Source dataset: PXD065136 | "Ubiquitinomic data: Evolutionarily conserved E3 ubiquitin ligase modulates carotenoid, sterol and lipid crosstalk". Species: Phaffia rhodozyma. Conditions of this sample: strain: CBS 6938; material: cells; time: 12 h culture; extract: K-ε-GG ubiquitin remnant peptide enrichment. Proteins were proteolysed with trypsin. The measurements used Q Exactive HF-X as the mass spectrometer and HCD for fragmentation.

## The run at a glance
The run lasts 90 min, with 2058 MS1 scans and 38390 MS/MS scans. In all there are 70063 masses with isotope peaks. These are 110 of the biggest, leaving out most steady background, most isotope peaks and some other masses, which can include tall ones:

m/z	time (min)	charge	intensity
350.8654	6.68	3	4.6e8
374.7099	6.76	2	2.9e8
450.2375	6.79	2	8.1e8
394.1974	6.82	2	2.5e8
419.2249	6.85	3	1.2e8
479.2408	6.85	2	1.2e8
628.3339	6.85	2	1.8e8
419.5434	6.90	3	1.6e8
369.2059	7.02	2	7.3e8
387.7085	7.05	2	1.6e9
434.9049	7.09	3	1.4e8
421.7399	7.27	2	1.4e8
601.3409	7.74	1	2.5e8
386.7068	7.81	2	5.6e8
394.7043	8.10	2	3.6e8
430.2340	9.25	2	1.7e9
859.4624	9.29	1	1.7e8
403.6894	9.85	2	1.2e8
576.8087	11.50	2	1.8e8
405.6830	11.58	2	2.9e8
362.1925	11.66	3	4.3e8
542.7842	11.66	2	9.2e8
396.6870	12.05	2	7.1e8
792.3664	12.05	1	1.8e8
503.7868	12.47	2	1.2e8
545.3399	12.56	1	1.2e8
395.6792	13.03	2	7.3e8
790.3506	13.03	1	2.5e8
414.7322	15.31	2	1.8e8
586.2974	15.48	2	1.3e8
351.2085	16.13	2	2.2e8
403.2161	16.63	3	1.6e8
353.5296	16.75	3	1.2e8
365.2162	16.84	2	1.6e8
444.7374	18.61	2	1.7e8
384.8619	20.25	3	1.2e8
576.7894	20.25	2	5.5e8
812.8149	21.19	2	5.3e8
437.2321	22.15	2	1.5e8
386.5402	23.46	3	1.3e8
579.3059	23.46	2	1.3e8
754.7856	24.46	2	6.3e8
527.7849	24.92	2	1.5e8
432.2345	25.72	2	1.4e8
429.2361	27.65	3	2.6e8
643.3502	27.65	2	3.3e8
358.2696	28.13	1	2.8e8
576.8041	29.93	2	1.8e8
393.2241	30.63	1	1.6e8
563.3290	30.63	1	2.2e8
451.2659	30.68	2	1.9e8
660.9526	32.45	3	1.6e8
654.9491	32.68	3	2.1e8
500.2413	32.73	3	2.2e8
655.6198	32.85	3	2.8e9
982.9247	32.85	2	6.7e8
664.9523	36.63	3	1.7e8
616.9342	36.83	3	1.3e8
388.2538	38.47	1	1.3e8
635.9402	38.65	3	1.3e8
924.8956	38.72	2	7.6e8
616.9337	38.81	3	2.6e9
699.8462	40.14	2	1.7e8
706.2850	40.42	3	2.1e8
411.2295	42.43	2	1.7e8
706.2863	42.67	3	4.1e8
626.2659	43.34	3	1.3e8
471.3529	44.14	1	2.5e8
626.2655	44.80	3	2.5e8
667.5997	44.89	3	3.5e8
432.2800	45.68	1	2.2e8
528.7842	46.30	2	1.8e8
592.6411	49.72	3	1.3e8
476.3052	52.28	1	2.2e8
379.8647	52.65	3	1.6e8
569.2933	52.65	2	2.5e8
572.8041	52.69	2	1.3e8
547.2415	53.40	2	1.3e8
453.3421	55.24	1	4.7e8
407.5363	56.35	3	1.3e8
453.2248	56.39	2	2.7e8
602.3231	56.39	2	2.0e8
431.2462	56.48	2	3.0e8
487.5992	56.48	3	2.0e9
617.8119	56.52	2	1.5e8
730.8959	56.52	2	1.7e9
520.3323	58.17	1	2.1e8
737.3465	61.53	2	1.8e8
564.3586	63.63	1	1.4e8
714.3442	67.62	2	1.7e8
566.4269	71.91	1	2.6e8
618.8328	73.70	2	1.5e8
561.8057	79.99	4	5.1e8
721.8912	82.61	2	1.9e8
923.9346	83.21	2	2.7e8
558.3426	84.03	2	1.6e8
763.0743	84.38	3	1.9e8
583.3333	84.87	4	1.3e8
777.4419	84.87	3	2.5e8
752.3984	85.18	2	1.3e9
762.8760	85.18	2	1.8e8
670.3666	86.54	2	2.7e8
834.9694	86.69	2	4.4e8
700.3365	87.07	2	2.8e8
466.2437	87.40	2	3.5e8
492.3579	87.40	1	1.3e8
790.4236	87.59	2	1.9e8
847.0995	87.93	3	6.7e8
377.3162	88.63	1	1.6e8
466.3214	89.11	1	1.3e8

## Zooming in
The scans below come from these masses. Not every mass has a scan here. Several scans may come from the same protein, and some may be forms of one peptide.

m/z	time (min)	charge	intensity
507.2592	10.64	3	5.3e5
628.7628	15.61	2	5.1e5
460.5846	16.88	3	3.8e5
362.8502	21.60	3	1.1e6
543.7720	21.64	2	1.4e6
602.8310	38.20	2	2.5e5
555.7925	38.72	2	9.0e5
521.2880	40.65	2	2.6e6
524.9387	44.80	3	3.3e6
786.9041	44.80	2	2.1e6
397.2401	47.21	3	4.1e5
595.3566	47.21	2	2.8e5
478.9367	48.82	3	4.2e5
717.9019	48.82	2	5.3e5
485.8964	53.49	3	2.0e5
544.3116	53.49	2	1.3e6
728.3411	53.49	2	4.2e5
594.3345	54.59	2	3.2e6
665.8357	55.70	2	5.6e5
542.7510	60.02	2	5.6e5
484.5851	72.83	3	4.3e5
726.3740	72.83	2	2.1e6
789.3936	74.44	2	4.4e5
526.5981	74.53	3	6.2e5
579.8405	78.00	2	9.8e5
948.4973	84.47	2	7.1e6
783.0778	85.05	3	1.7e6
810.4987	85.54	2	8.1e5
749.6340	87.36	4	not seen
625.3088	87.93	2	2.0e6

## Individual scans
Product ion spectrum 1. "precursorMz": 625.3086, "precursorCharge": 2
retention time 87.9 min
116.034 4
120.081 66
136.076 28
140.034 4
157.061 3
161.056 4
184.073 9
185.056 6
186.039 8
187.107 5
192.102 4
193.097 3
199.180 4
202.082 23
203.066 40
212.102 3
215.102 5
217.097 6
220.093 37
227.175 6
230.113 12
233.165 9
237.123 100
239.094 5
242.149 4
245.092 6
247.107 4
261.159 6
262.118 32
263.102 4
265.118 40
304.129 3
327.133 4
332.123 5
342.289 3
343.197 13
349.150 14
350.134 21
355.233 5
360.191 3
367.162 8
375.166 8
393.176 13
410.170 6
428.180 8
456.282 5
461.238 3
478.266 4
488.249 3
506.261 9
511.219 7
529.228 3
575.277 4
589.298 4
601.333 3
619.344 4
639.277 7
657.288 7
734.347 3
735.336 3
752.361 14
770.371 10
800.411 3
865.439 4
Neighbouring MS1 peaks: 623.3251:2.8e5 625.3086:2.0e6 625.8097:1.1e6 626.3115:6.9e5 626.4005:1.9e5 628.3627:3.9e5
Putative peptide: TYYTQLLFNS [0.99]
Annotated peaks: 220.093: y2 | 367.162: y3 | 265.118: b2 | 428.180: b3 | 529.228: b4 | 657.288: b5 | 770.371: b6 | 202.082: y2-H2O | 203.066: y2-NH3 | 349.150: y3-H2O | 350.134: y3-NH3 | 247.107: b2-H2O | 410.170: b3-H2O | 511.219: b4-H2O | 639.277: b5-H2O | 752.361: b6-H2O | 865.439: b7-H2O | 237.123: a2 | 199.180: int. LL-CO | 212.102: int. TQ-H2O | 227.175: int. LL | 230.113: int. TQ | 233.165: int. LF-CO | 242.149: int. QL | 261.159: int. LF | 262.118: int. FN | 327.133: int. YY | 343.197: int. TQL | 355.233: int. QLL | 375.166: int. YTQ-H2O | 393.176: int. YTQ | 456.282: int. TQLL | 506.261: int. YTQL | 120.081: imm(F) | 136.076: imm(Y)

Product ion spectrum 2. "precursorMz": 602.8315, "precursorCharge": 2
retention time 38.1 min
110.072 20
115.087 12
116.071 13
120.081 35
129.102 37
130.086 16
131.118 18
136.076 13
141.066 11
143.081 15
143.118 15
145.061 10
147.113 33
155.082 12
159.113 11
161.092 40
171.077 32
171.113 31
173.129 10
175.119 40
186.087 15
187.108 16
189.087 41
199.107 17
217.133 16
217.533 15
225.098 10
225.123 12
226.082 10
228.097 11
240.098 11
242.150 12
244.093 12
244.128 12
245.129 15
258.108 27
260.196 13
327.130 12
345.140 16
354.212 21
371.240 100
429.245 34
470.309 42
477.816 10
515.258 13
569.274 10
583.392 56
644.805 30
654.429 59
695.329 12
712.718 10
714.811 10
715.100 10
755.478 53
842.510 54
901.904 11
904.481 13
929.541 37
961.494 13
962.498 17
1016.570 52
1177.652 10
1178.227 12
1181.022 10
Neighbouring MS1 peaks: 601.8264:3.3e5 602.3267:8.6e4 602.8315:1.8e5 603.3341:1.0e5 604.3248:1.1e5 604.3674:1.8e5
Putative peptide: TSSSSTALVPVR [0.99]
Annotated peaks: 175.119: y1 | 371.240: y3 | 470.309: y4 | 583.392: y5 | 654.429: y6 | 755.478: y7 | 842.510: y8 | 929.541: y9 | 1016.570: y10 | 189.087: b2 | 354.212: y3-NH3 | 171.077: b2-H2O | 258.108: b3-H2O | 345.140: b4-H2O | 161.092: a2

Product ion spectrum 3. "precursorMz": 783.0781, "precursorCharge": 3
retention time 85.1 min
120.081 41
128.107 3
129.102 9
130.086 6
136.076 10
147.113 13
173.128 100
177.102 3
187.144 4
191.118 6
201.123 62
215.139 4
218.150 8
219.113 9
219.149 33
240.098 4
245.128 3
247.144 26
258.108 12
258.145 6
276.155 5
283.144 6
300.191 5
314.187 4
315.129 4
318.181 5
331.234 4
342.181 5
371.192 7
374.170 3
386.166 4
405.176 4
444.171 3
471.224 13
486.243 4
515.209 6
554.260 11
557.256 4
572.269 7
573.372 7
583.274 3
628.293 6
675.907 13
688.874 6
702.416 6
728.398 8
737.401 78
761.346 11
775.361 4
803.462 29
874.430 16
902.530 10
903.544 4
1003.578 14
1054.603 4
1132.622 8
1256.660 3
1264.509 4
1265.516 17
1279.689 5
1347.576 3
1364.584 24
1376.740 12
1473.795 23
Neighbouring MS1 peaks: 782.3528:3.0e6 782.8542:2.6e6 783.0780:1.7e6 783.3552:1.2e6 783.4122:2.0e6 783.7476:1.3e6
Putative peptide: VFAGEQELPPFETVTEK[GG]IAK [0.99]
Annotated peaks: 147.113: y1 | 218.150: y2 | 331.234: y3 | 573.372: y4 | 702.416: y5 | 803.462: y6 | 902.530: y7 | 1003.578: y8 | 1132.622: y9 | 1279.689: y10 | 1376.740: y11 | 688.874: y11(2+) | 1473.795: y12 | 737.401: y12(2+) | 247.144: b2 | 318.181: b3 | 761.346: b7 | 874.430: b8 | 129.102: y1-H2O | 130.086: y1-NH3 | 201.123: y2-NH3 | 728.398: y12-H2O(2+) | 219.149: a2 | 191.118: int. FA-CO | 219.113: int. FA | 240.098: int. EQ-H2O | 245.128: int. PF | 258.108: int. EQ | 315.129: int. GEQ | 342.181: int. PPF | 371.192: int. QEL | 374.170: int. PFE | 386.166: int. AGEQ | 405.176: int. FAGE | 444.171: int. GEQE | 471.224: int. PPFE | 572.269: int. PPFET | 120.081: imm(F)

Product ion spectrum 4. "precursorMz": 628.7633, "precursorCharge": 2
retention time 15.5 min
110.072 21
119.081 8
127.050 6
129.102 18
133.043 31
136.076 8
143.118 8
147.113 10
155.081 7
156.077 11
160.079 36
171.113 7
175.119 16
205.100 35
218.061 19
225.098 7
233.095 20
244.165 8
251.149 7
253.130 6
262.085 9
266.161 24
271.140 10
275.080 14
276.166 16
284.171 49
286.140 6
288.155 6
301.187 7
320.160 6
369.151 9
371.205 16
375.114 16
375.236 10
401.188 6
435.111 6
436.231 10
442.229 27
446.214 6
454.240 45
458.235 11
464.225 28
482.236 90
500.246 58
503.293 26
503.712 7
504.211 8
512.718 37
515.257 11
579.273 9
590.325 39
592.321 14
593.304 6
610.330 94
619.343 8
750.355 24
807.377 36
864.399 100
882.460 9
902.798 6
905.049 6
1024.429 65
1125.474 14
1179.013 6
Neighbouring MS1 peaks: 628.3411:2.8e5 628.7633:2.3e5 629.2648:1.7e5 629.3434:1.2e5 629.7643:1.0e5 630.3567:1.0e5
Putative peptide: MTC[Carbamidomethyl]GGC[Carbamidomethyl]SGAVTR [0.99]
Annotated peaks: 175.119: y1 | 276.166: y2 | 375.236: y3 | 503.293: y5 | 590.325: y6 | 750.355: y7 | 807.377: y8 | 864.399: y9 | 1024.429: y10 | 512.718: y10(2+) | 1125.474: y11 | 233.095: b2 | 503.712: y10-H2O(2+) | 375.114: b3-H2O | 205.100: a2 | 275.080: int. C[Carbamidomethyl]GG | 435.111: int. C[Carbamidomethyl]GGC[Carbamidomethyl] | 133.043: imm(C(cam)) | 504.211: y10-H2O(2+) 13C

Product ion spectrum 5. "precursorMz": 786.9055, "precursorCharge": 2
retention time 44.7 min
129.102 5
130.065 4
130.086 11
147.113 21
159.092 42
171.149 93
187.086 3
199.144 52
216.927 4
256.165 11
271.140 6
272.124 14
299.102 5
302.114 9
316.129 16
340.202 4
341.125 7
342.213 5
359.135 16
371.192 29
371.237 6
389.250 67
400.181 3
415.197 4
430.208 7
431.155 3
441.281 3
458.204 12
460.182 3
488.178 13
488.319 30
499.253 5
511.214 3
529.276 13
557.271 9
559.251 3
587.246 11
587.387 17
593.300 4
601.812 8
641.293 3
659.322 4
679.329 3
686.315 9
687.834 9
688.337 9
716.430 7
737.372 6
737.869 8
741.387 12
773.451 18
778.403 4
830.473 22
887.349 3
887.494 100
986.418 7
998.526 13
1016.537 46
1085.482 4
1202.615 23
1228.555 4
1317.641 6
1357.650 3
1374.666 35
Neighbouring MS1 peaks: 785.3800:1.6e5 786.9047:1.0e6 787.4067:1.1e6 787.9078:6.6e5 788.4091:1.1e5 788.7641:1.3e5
Putative peptide: VVGDWEGGGEVVK[GG]K [0.99]
Annotated peaks: 147.113: y1 | 389.250: y2 | 488.319: y3 | 587.387: y4 | 716.430: y5 | 773.451: y6 | 830.473: y7 | 887.494: y8 | 1016.537: y9 | 1202.615: y10 | 601.812: y10(2+) | 1317.641: y11 | 659.322: y11(2+) | 1374.666: y12 | 687.834: y12(2+) | 737.372: y13(2+) | 199.144: b2 | 256.165: b3 | 371.192: b4 | 557.271: b5 | 686.315: b6 | 986.418: b10 | 1085.482: b11 | 129.102: y1-H2O | 130.086: y1-NH3 | 371.237: y2-H2O | 998.526: y9-H2O | 593.300: y10-NH3(2+) | 1357.650: y12-NH3 | 171.149: a2 | 529.276: a5 | 272.124: int. VGD | 302.114: int. DW | 316.129: int. WE | 342.213: int. VK[GG] | 359.135: int. GDW | 431.155: int. DWE | 441.281: int. VVK[GG] | 458.204: int. VGDW | 488.178: int. GDWE | 159.092: imm(W) | 688.337: y12(2+) 13C | 737.869: y13(2+) 13C

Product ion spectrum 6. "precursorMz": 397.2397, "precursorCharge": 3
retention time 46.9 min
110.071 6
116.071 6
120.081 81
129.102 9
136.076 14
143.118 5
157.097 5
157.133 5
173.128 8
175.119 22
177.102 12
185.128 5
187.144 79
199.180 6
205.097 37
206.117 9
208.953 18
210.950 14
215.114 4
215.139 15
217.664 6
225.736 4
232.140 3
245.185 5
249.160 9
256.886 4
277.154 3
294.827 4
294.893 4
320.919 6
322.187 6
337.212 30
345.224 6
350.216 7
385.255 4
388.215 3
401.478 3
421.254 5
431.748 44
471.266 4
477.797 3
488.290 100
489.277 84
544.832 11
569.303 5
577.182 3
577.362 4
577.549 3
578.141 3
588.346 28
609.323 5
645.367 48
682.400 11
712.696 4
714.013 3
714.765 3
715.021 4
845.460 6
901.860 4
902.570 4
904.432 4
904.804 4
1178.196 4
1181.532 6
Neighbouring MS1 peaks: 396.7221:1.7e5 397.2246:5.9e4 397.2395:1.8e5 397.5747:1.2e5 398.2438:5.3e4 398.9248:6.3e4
Putative peptide: TLIYTGRPLR [0.95]
Annotated peaks: 175.119: y1 | 385.255: y3 | 350.216: y6(2+) | 431.748: y7(2+) | 488.290: y8(2+) | 544.832: y9(2+) | 215.139: b2 | 682.400: y6-NH3 | 845.460: y7-NH3 | 187.144: a2 | 136.076: imm(Y)
Another precursor seems to contribute: FGVGSIGR, charge 2, m/z 396.72; its peaks: 205.097: b2 | 232.140: y2 | 345.224: y3 | 489.277: y5 | 588.346: y6 | 645.367: y7

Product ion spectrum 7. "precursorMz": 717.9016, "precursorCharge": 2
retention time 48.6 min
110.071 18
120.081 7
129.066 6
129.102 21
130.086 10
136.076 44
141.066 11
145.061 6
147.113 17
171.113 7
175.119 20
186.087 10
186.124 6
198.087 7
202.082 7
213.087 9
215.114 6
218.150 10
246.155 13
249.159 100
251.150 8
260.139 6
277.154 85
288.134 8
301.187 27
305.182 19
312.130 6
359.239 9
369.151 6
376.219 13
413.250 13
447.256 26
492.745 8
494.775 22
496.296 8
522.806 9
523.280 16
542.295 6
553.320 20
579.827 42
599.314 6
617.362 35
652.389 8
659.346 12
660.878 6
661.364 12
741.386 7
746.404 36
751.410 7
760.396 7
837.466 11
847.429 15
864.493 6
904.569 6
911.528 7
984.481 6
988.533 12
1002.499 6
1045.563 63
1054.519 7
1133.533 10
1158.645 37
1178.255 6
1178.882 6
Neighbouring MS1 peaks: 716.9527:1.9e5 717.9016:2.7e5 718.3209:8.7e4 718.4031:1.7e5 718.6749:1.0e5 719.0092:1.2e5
Putative peptide: LYLGK[GG]EGIAASAK [0.99]
Annotated peaks: 147.113: y1 | 218.150: y2 | 305.182: y3 | 376.219: y4 | 617.362: y7 | 746.404: y8 | 1045.563: y10 | 523.280: y10(2+) | 1158.645: y11 | 579.827: y11(2+) | 661.364: y12(2+) | 277.154: b2 | 447.256: b4 | 494.775: b8(2+) | 129.102: y1-H2O | 130.086: y1-NH3 | 249.159: a2 | 171.113: int. LG | 413.250: int. LGK[GG] | 542.295: int. LGK[GG]E | 136.076: imm(Y)

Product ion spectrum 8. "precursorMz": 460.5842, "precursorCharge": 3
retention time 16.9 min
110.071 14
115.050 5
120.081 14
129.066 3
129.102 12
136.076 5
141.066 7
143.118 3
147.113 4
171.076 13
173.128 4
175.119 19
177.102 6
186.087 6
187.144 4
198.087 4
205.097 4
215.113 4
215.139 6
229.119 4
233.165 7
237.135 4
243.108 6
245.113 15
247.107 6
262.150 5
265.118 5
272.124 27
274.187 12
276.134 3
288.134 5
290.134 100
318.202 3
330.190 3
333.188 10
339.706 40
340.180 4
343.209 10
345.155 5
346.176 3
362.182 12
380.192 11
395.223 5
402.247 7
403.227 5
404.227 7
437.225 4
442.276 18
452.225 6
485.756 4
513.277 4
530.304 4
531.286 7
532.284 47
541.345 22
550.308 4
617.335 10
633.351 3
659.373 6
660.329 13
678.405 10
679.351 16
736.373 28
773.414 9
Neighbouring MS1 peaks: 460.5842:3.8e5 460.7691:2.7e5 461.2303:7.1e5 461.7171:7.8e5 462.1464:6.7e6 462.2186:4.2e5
Putative peptide: K[GG]NHIIEQEVR [0.90]
Annotated peaks: 175.119: y1 | 274.187: y2 | 403.227: y3 | 531.286: y4 | 660.329: y5 | 773.414: y6 | 513.277: y4-H2O | 110.071: imm(H)
Another precursor seems to contribute: GGAGFAQASR, charge 2, m/z 461.23; its peaks: 115.050: b2 | 186.087: b3 | 243.108: b4 | 262.150: y2 | 333.188: y3 | 532.284: y5 | 679.351: y6 | 736.373: y7

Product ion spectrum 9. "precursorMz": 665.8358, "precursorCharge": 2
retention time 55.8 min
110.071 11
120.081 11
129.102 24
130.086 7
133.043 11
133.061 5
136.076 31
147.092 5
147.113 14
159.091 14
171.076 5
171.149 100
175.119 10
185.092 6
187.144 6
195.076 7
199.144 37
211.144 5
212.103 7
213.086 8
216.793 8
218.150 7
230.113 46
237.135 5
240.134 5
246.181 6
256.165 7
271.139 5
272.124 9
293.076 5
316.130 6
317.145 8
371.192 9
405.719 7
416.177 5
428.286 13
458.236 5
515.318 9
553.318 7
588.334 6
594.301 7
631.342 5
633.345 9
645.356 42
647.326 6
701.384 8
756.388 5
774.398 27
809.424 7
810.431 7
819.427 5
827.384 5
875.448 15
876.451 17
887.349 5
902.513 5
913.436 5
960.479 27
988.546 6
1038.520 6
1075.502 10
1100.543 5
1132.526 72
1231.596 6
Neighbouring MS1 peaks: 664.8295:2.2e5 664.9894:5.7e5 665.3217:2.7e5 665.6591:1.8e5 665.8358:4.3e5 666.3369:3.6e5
Relative to scan 5, this peptide measures about 242.14 Da lighter. Recurring here: that scan's b2, b3, b4 and y1. Moved by the same mass: that scan's y3 to 246.181 (y2 here), y7 to 588.334 (y6 here), y8 to 645.356 (y7 here), y9 to 774.398 (y8 here), y10 to 960.479 (y9 here).
Putative peptide: VVGDWEGGGEVVK [0.99]
Annotated peaks: 147.113: y1 | 246.181: y2 | 588.334: y6 | 645.356: y7 | 774.398: y8 | 960.479: y9 | 1075.502: y10 | 1132.526: y11 | 1231.596: y12 | 199.144: b2 | 256.165: b3 | 371.192: b4 | 129.102: y1-H2O | 130.086: y1-NH3 | 756.388: y8-H2O | 171.149: a2 | 272.124: int. VGD | 316.130: int. WE | 159.091: imm(W)
Another precursor seems to contribute: GIHNTAYSC[Carbamidomethyl]LGSTDSPLAK, charge 3, m/z 664.66; its peaks: 218.150: y2 | 428.286: y4 | 515.318: y5 | 594.301: b6 | 875.448: y9

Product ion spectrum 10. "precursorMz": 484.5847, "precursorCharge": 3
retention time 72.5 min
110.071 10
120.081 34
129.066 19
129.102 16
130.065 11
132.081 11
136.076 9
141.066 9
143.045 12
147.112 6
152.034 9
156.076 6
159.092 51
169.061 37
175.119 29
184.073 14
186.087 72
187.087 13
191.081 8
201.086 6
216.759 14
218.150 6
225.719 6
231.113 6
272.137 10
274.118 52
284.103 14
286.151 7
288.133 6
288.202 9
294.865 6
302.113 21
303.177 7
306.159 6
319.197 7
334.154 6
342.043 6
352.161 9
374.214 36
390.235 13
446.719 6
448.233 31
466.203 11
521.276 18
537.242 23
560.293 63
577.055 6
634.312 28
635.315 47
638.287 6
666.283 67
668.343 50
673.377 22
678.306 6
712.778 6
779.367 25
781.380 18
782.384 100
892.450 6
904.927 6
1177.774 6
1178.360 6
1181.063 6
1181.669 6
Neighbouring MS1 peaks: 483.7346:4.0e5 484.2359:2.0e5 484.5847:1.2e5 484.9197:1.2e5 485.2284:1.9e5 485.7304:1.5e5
Putative peptide: [Acetyl]-ATHNAEILWAQR [0.99]
Annotated peaks: 175.119: y1 | 303.177: y2 | 374.214: y3 | 560.293: y4 | 673.377: y5 | 352.161: b3 | 466.203: b4 | 537.242: b5 | 666.283: b6 | 779.367: b7 | 892.450: b8 | 286.151: y2-NH3 | 272.137: y4-NH3(2+) | 334.154: b3-H2O | 638.287: a6 | 110.071: imm(H) | 159.092: imm(W)

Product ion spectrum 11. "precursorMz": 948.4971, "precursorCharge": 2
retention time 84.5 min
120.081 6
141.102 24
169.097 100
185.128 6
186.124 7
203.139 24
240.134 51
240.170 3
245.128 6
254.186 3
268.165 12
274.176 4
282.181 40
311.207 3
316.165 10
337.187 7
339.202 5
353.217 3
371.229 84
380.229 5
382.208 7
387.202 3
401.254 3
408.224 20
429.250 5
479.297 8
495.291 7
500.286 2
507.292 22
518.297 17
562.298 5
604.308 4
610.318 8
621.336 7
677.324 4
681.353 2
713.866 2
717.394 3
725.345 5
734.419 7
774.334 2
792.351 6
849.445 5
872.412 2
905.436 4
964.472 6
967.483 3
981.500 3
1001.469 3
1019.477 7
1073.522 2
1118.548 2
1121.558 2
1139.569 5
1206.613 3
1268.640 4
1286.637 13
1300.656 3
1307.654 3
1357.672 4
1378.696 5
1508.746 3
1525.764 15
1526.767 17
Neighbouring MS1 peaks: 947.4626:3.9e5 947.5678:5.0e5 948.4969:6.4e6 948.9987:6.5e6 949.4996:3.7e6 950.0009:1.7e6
Putative peptide: PAAPAVNLDDK[GG]TAFPALA [0.99]
Annotated peaks: 203.139: y2 | 274.176: y3 | 371.229: y4 | 518.297: y5 | 169.097: b2 | 240.134: b3 | 337.187: b4 | 408.224: b5 | 507.292: b6 | 621.336: b7 | 734.419: b8 | 849.445: b9 | 964.472: b10 | 1206.613: b11 | 1307.654: b12 | 1378.696: b13 | 1525.764: b14 | 185.128: y2-H2O | 353.217: y4-H2O | 604.308: b7-NH3 | 717.394: b8-NH3 | 1508.746: b14-NH3 | 141.102: a2 | 380.229: a5 | 479.297: a6 | 245.128: int. FP | 268.165: int. PAV | 282.181: int. PAL | 316.165: int. AFP | 339.202: int. APAV | 382.208: int. PAVN | 387.202: int. AFPA | 429.250: int. FPAL | 495.291: int. PAVNL | 562.298: int. K[GG]TAF | 610.318: int. PAVNLD | 120.081: imm(F) | 1526.767: b14 13C

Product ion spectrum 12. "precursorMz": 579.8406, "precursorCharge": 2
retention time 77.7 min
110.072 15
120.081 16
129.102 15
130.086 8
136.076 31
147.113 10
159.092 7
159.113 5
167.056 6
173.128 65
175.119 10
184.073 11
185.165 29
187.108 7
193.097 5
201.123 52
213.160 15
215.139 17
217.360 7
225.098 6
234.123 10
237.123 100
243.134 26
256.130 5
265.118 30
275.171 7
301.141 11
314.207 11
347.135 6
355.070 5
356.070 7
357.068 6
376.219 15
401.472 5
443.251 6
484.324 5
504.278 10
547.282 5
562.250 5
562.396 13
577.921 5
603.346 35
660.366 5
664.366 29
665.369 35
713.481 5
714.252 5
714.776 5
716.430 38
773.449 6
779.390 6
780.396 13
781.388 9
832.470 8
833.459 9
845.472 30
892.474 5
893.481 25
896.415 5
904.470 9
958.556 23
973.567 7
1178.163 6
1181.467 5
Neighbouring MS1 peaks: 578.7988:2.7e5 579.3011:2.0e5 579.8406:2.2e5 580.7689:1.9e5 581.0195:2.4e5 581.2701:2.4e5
Putative peptide: SLLEIVQTGAK [0.99]
Annotated peaks: 147.113: y1 | 275.171: y3 | 376.219: y4 | 504.278: y5 | 603.346: y6 | 716.430: y7 | 845.472: y8 | 958.556: y9 | 201.123: b2 | 314.207: b3 | 443.251: b4 | 129.102: y1-H2O | 130.086: y1-NH3 | 173.128: a2

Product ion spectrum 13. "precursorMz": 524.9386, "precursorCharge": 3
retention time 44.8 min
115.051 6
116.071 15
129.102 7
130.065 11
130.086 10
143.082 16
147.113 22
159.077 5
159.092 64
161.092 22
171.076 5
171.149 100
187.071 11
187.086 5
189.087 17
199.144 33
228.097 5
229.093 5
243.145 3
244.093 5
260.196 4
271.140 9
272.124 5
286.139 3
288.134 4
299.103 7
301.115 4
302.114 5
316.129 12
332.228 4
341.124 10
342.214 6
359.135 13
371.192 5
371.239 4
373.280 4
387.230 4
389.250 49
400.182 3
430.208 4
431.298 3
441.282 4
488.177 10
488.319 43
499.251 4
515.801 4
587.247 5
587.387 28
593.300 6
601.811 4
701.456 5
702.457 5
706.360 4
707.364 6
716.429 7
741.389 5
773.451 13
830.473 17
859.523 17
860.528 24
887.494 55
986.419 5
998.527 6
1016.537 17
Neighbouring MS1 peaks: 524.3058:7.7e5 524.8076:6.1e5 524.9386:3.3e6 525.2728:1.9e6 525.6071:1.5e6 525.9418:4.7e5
Same neutral mass as scan 5, at another charge and at about the same time. Shared peaks include scan 5's y3, y4, y5, y6, y7, y8, y9 and y10(2+).
Putative peptide: VVGDWEGGGEVVK[GG]K [0.99]
Annotated peaks: 147.113: y1 | 389.250: y2 | 488.319: y3 | 587.387: y4 | 716.429: y5 | 773.451: y6 | 387.230: y6(2+) | 830.473: y7 | 887.494: y8 | 1016.537: y9 | 601.811: y10(2+) | 199.144: b2 | 371.192: b4 | 986.419: b10 | 129.102: y1-H2O | 130.086: y1-NH3 | 371.239: y2-H2O | 998.527: y9-H2O | 593.300: y10-NH3(2+) | 171.149: a2 | 115.051: int. GG | 159.077: int. EG-CO | 187.071: int. EG | 244.093: int. EGG | 272.124: int. VGD | 286.139: int. GEV | 288.134: int. WE-CO | 301.115: int. EGGG | 302.114: int. DW | 316.129: int. WE | 342.214: int. VK[GG] | 359.135: int. GDW | 441.282: int. VVK[GG] | 488.177: int. GDWE | 159.092: imm(W)

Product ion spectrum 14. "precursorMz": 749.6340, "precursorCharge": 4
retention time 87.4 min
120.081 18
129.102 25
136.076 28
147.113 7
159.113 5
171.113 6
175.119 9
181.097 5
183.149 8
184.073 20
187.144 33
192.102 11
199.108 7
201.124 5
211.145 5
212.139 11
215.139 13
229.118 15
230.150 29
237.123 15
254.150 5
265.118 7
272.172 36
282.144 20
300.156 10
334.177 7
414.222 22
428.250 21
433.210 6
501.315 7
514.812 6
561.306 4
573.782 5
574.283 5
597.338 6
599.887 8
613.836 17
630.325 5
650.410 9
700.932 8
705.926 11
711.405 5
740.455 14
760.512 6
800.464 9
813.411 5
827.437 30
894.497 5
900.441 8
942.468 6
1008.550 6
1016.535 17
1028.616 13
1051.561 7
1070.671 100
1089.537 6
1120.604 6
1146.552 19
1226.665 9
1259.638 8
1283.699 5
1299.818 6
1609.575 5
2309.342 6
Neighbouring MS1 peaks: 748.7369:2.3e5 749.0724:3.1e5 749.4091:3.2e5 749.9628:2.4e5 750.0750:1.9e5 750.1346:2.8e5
Putative peptide: YTQSGGVRPFGISC[Carbamidomethyl]LLIGFDPNDTKPR [0.90]
Annotated peaks: 175.119: y1 | 272.172: y2 | 501.315: y4 | 827.437: y7 | 414.222: y7(2+) | 942.468: y8 | 1089.537: y9 | 1146.552: y10 | 573.782: y10(2+) | 1259.638: y11 | 630.325: y11(2+) | 265.118: b2 | 237.123: a2 | 433.210: int. IGFD | 120.081: imm(F) | 136.076: imm(Y) | 574.283: y10(2+) 13C

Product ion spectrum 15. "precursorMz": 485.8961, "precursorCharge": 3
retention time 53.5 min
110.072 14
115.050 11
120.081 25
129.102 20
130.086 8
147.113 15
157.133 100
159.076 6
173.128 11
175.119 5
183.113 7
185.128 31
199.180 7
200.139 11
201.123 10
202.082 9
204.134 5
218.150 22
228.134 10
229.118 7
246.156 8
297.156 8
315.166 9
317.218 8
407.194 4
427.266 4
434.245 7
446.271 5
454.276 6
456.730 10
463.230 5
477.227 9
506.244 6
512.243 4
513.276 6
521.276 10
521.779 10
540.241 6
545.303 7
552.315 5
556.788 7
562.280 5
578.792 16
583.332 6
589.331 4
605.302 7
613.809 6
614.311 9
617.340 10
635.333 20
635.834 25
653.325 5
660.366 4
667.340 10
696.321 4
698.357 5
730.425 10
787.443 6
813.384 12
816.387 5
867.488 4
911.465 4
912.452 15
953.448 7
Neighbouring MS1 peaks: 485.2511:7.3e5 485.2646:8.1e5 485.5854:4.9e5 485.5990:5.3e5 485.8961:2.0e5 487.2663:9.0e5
Putative peptide: DADEAFFAAK[GG]EK [0.90]
Annotated peaks: 147.113: y1 | 589.331: y4 | 660.366: y5 | 513.276: y8(2+) | 129.102: y1-H2O | 130.086: y1-NH3 | 159.076: a2 | 120.081: imm(F)
Another precursor seems to contribute: ALLDSSHLYHVAK, charge 3, m/z 485.27; its peaks: 185.128: b2 | 218.150: y2 | 317.218: y3 | 454.276: y4 | 617.340: y5 | 730.425: y6 | 867.488: y7

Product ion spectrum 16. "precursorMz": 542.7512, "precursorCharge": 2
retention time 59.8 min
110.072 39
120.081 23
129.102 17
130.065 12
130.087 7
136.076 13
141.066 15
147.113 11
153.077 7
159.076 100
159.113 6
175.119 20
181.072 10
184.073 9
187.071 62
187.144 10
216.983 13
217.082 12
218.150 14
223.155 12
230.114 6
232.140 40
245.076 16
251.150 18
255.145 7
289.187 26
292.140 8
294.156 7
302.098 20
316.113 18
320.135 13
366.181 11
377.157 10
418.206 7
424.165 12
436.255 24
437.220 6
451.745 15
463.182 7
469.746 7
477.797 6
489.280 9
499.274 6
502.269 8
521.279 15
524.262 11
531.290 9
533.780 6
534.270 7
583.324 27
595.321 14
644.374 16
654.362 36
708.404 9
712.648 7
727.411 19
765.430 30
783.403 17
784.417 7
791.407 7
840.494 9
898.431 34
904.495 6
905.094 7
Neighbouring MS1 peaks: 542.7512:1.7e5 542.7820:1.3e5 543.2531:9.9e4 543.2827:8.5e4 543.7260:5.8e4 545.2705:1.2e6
Compared with scan 15, the neutral mass is about 371.18 Da lighter. The peaks in common include that scan's y1. Shifted by that mass: that scan's y4 to 218.150 (y2 here), y5 to 289.187 (y3 here).
Putative peptide: DADEAFFAAK [0.99]
Annotated peaks: 147.113: y1 | 218.150: y2 | 289.187: y3 | 436.255: y4 | 583.324: y5 | 654.362: y6 | 783.403: y7 | 898.431: y8 | 187.071: b2 | 302.098: b3 | 129.102: y1-H2O | 130.087: y1-NH3 | 159.076: a2 | 316.113: int. ADE | 366.181: int. AFF | 437.220: int. AFFA | 463.182: int. DEAF | 120.081: imm(F)

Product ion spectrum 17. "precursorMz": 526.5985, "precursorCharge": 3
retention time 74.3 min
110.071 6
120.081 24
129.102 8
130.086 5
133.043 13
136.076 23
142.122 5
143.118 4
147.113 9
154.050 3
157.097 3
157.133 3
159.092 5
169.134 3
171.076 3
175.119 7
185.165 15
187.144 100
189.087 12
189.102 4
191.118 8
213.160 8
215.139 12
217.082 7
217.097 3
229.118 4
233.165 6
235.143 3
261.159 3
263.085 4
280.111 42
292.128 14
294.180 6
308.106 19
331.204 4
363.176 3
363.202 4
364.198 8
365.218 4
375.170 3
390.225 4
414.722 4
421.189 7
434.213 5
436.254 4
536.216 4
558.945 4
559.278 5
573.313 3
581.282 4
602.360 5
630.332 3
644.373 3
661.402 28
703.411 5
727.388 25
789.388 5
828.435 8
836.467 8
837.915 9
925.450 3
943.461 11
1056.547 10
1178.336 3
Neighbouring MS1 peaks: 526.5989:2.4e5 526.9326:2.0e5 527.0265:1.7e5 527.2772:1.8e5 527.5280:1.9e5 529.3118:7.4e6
Putative peptide: TIC[Carbamidomethyl]FLDTPGHAAFK [0.99]
Annotated peaks: 147.113: y1 | 294.180: y2 | 365.218: y3 | 436.254: y4 | 573.313: y5 | 630.332: y6 | 727.388: y7 | 364.198: y7(2+) | 828.435: y8 | 414.722: y8(2+) | 943.461: y9 | 1056.547: y10 | 215.139: b2 | 375.170: b3 | 129.102: y1-H2O | 130.086: y1-NH3 | 925.450: y9-H2O | 187.144: a2 | 789.388: p(2+) | 189.087: int. DT-CO | 217.082: int. DT | 229.118: int. LD | 233.165: int. FL-CO | 261.159: int. FL | 280.111: int. C[Carbamidomethyl]F-CO | 308.106: int. C[Carbamidomethyl]F | 363.176: int. PGHA | 421.189: int. IC[Carbamidomethyl]F | 434.213: int. PGHAA | 536.216: int. C[Carbamidomethyl]FLD | 581.282: int. PGHAAF | 110.071: imm(H) | 120.081: imm(F) | 133.043: imm(C(cam))

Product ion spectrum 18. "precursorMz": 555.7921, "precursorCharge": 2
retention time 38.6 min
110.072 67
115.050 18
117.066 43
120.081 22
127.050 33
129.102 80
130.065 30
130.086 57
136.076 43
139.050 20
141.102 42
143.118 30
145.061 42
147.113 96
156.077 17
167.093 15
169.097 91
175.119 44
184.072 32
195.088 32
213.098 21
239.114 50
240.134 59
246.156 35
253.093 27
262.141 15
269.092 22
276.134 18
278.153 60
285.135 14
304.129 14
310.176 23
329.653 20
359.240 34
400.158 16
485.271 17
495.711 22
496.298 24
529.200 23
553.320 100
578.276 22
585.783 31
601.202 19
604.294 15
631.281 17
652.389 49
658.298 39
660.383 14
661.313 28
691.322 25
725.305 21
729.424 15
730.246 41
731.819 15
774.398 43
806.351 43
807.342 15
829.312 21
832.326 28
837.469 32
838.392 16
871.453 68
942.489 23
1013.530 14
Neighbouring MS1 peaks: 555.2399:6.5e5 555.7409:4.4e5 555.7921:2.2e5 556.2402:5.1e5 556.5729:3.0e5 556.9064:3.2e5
Putative peptide: PAAPAVNLDDK [0.99]
Annotated peaks: 147.113: y1 | 262.141: y2 | 604.294: y5 | 774.398: y7 | 871.453: y8 | 942.489: y9 | 1013.530: y10 | 169.097: b2 | 240.134: b3 | 129.102: y1-H2O | 130.086: y1-NH3 | 141.102: a2

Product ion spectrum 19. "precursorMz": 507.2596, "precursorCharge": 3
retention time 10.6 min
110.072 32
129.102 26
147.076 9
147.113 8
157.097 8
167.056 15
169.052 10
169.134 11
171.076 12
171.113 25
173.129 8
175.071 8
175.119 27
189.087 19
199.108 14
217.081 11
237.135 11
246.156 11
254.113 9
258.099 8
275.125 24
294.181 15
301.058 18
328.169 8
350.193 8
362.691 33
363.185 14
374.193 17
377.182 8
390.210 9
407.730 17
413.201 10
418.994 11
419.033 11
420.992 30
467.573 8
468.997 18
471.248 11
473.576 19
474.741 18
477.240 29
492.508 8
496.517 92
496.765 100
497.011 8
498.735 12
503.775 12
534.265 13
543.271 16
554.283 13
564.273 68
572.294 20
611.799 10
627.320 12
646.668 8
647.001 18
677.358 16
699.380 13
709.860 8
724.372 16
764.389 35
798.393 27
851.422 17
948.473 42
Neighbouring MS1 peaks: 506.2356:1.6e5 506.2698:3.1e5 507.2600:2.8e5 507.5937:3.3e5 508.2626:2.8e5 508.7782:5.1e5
Putative peptide: TPVHHPSSLSSSQR [0.99]
Annotated peaks: 175.119: y1 | 390.210: y3 | 477.240: y4 | 564.273: y5 | 677.358: y6 | 764.389: y7 | 851.422: y8 | 948.473: y9 | 474.741: y9(2+) | 543.271: y10(2+) | 611.799: y11(2+) | 709.860: y13(2+) | 473.576: y13(3+) | 199.108: b2 | 572.294: b5 | 534.265: y10-H2O(2+) | 554.283: b5-H2O | 413.201: b8-H2O(2+) | 171.113: a2 | 374.193: int. VHH | 471.248: int. PVHH | 110.072: imm(H)

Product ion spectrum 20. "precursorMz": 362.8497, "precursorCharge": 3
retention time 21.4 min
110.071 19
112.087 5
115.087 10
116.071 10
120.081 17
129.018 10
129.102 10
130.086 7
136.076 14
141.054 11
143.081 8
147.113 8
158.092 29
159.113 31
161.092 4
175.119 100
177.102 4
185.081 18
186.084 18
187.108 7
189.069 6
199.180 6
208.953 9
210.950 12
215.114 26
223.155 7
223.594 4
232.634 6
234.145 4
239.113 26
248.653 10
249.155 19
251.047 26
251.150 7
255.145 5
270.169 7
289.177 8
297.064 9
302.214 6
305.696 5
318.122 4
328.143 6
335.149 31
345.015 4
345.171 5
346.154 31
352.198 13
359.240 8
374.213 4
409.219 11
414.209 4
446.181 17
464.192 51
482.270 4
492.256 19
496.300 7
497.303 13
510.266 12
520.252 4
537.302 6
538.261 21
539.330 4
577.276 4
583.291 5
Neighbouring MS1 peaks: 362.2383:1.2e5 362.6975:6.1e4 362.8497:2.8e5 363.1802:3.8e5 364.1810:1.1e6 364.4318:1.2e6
Putative peptide: THLGTIEC[Carbamidomethyl]R [0.99]
Annotated peaks: 175.119: y1 | 335.149: y2 | 464.192: y3 | 577.276: y4 | 239.113: b2 | 352.198: b3 | 409.219: b4 | 510.266: b5 | 158.092: y1-NH3 | 318.122: y2-NH3 | 446.181: y3-H2O | 223.594: y3-H2O(2+) | 492.256: b5-H2O | 482.270: a5 | 223.155: int. HL-CO | 251.150: int. HL | 110.071: imm(H) | 112.087: imm(R-NH3)

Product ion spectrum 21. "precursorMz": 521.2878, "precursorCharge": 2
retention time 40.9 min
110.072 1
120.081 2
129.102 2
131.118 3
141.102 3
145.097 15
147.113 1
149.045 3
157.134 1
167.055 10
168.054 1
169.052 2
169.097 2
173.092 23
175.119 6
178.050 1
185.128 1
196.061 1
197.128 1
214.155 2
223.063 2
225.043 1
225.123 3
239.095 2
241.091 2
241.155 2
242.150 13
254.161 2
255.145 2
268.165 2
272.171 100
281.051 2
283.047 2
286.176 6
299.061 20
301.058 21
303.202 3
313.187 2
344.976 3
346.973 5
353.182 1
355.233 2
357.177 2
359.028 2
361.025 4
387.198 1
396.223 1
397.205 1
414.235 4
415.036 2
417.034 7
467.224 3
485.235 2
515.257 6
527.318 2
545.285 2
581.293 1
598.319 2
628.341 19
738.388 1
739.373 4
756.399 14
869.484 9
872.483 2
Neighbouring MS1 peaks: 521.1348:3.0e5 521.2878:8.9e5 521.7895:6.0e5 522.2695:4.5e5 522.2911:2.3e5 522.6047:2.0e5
Putative peptide: TALQLQDPR [0.99]
Annotated peaks: 175.119: y1 | 272.171: y2 | 387.198: y3 | 515.257: y4 | 628.341: y5 | 756.399: y6 | 869.484: y7 | 173.092: b2 | 286.176: b3 | 414.235: b4 | 527.318: b5 | 254.161: y2-H2O | 255.145: y2-NH3 | 738.388: y6-H2O | 739.373: y6-NH3 | 268.165: b3-H2O | 396.223: b4-H2O | 397.205: b4-NH3 | 145.097: a2 | 157.134: int. AL-CO | 185.128: int. AL | 214.155: int. LQ-CO | 242.150: int. LQ | 313.187: int. ALQ | 355.233: int. LQL | 357.177: int. LQD | 485.235: int. QLQD

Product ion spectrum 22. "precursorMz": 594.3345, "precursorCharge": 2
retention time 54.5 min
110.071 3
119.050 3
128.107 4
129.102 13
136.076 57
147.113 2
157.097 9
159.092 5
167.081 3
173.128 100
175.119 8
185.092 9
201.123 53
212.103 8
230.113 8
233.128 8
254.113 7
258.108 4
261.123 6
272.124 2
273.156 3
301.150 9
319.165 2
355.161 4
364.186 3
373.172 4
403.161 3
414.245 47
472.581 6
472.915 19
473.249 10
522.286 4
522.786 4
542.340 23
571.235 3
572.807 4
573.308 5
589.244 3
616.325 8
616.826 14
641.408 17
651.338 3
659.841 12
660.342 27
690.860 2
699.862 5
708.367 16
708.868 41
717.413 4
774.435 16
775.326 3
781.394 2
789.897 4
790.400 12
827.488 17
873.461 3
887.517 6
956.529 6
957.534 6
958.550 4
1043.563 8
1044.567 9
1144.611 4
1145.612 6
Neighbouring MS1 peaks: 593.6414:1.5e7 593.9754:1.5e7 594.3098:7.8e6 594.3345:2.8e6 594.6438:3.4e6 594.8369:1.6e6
Putative peptide: ASAAIGGVTELAK [0.90]
Annotated peaks: 147.113: y1 | 717.413: y7 | 774.435: y8 | 887.517: y9 | 958.550: y10 | 230.113: b3 | 301.150: b4 | 129.102: y1-H2O | 201.123: y2-NH3 | 212.103: b3-H2O | 273.156: a4

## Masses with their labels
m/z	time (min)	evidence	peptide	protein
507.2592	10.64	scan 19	TPVHHPSSLSSSQR	Nuclear protein ES2 (A0A0F7SMG8)
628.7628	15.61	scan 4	MTC[Carbamidomethyl]GGC[Carbamidomethyl]SGAVTR	Copper chaperone (A0A0F7SGH8)
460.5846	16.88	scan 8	K[GG]NHIIEQEVR	Uncharacterized protein (A0A0F7SFH0)
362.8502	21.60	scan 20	THLGTIEC[Carbamidomethyl]R	Splicing factor 3a subunit 2 (A0A0F7SHK5)
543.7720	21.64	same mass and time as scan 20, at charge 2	THLGTIEC[Carbamidomethyl]R	Splicing factor 3a subunit 2 (A0A0F7SHK5)
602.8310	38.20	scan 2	TSSSSTALVPVR	Nuclear protein ES2 (A0A0F7SMG8)
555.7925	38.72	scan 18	PAAPAVNLDDK	STM1-like N-terminal domain-containing protein (A0A0F7SWX1)
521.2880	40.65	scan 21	TALQLQDPR	Proteasome subunit alpha type (A0A0F7SSB1)
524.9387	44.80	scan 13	VVGDWEGGGEVVK[GG]K	STM1-like N-terminal domain-containing protein (A0A0F7SWX1)
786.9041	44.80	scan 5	VVGDWEGGGEVVK[GG]K	STM1-like N-terminal domain-containing protein (A0A0F7SWX1)
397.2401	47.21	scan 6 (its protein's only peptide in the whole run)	TLIYTGRPLR	2-nitropropane dioxygenase (A0A0F7SQX4) (rests on one peptide)
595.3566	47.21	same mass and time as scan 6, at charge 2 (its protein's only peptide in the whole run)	TLIYTGRPLR	2-nitropropane dioxygenase (A0A0F7SQX4) (rests on one peptide)
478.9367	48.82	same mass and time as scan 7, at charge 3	LYLGK[GG]EGIAASAK	Uncharacterized protein (A0A0F7SFH0)
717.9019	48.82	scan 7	LYLGK[GG]EGIAASAK	Uncharacterized protein (A0A0F7SFH0)
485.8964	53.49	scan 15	DADEAFFAAK[GG]EK	STM1-like N-terminal domain-containing protein (A0A0F7SWX1)
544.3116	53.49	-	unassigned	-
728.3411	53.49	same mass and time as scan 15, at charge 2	DADEAFFAAK[GG]EK	STM1-like N-terminal domain-containing protein (A0A0F7SWX1)
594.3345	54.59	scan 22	ASAAIGGVTELAK	STM1-like N-terminal domain-containing protein (A0A0F7SWX1)
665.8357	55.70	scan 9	VVGDWEGGGEVVK	STM1-like N-terminal domain-containing protein (A0A0F7SWX1)
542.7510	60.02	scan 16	DADEAFFAAK	STM1-like N-terminal domain-containing protein (A0A0F7SWX1)
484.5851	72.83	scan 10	[Acetyl]-ATHNAEILWAQR	HSP90 co-chaperone p23 (A0A0F7SJU3)
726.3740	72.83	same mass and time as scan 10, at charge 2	[Acetyl]-ATHNAEILWAQR	HSP90 co-chaperone p23 (A0A0F7SJU3)
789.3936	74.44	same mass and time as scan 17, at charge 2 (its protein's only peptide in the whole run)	TIC[Carbamidomethyl]FLDTPGHAAFK	Translation initiation factor IF-2, mitochondrial (A0A0F7SS37) (rests on one peptide)
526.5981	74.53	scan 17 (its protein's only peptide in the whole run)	TIC[Carbamidomethyl]FLDTPGHAAFK	Translation initiation factor IF-2, mitochondrial (A0A0F7SS37) (rests on one peptide)
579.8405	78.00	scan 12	SLLEIVQTGAK	Proteasome subunit alpha type (A0A0F7SSB1)
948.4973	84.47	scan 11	PAAPAVNLDDK[GG]TAFPALA	STM1-like N-terminal domain-containing protein (A0A0F7SWX1)
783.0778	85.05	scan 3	VFAGEQELPPFETVTEK[GG]IAK	Copper chaperone (A0A0F7SGH8)
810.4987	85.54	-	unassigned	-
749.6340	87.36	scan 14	YTQSGGVRPFGISC[Carbamidomethyl]LLIGFDPNDTKPR	Proteasome subunit alpha type (A0A0F7SSB1)
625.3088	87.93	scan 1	TYYTQLLFNS	Splicing factor 3a subunit 2 (A0A0F7SHK5)

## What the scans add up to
- Scans 1 and 20: 2 peptides of Splicing factor 3a subunit 2 (A0A0F7SHK5, Phaffia rhodozyma). These scans cover residues 49-57 and 214-223 of its 223 residues.
- Scans 2 and 19: 2 peptides of Nuclear protein ES2 (A0A0F7SMG8, Phaffia rhodozyma). These scans cover residues 33-44 and 151-164 of its 658 residues.
- Scans 3 and 4: 2 peptides of Copper chaperone (A0A0F7SGH8, Phaffia rhodozyma). These scans cover residues 1-12 and 34-53 of its 64 residues.
- Scans 5, 9, 11, 13, 15, 16, 18 and 22: 7 peptides of STM1-like N-terminal domain-containing protein (A0A0F7SWX1, Phaffia rhodozyma). These scans cover residues 198-210, 212-237 and 313-330 of its 330 residues.
- Scans 7 and 8: 2 peptides of Uncharacterized protein (A0A0F7SFH0, Phaffia rhodozyma). These scans cover residues 25-34 and 107-119 of its 126 residues.
- Scans 12, 14 and 21: 3 peptides of Proteasome subunit alpha type (A0A0F7SSB1, Phaffia rhodozyma). These scans cover residues 51-59, 120-146 and 195-205 of its 276 residues.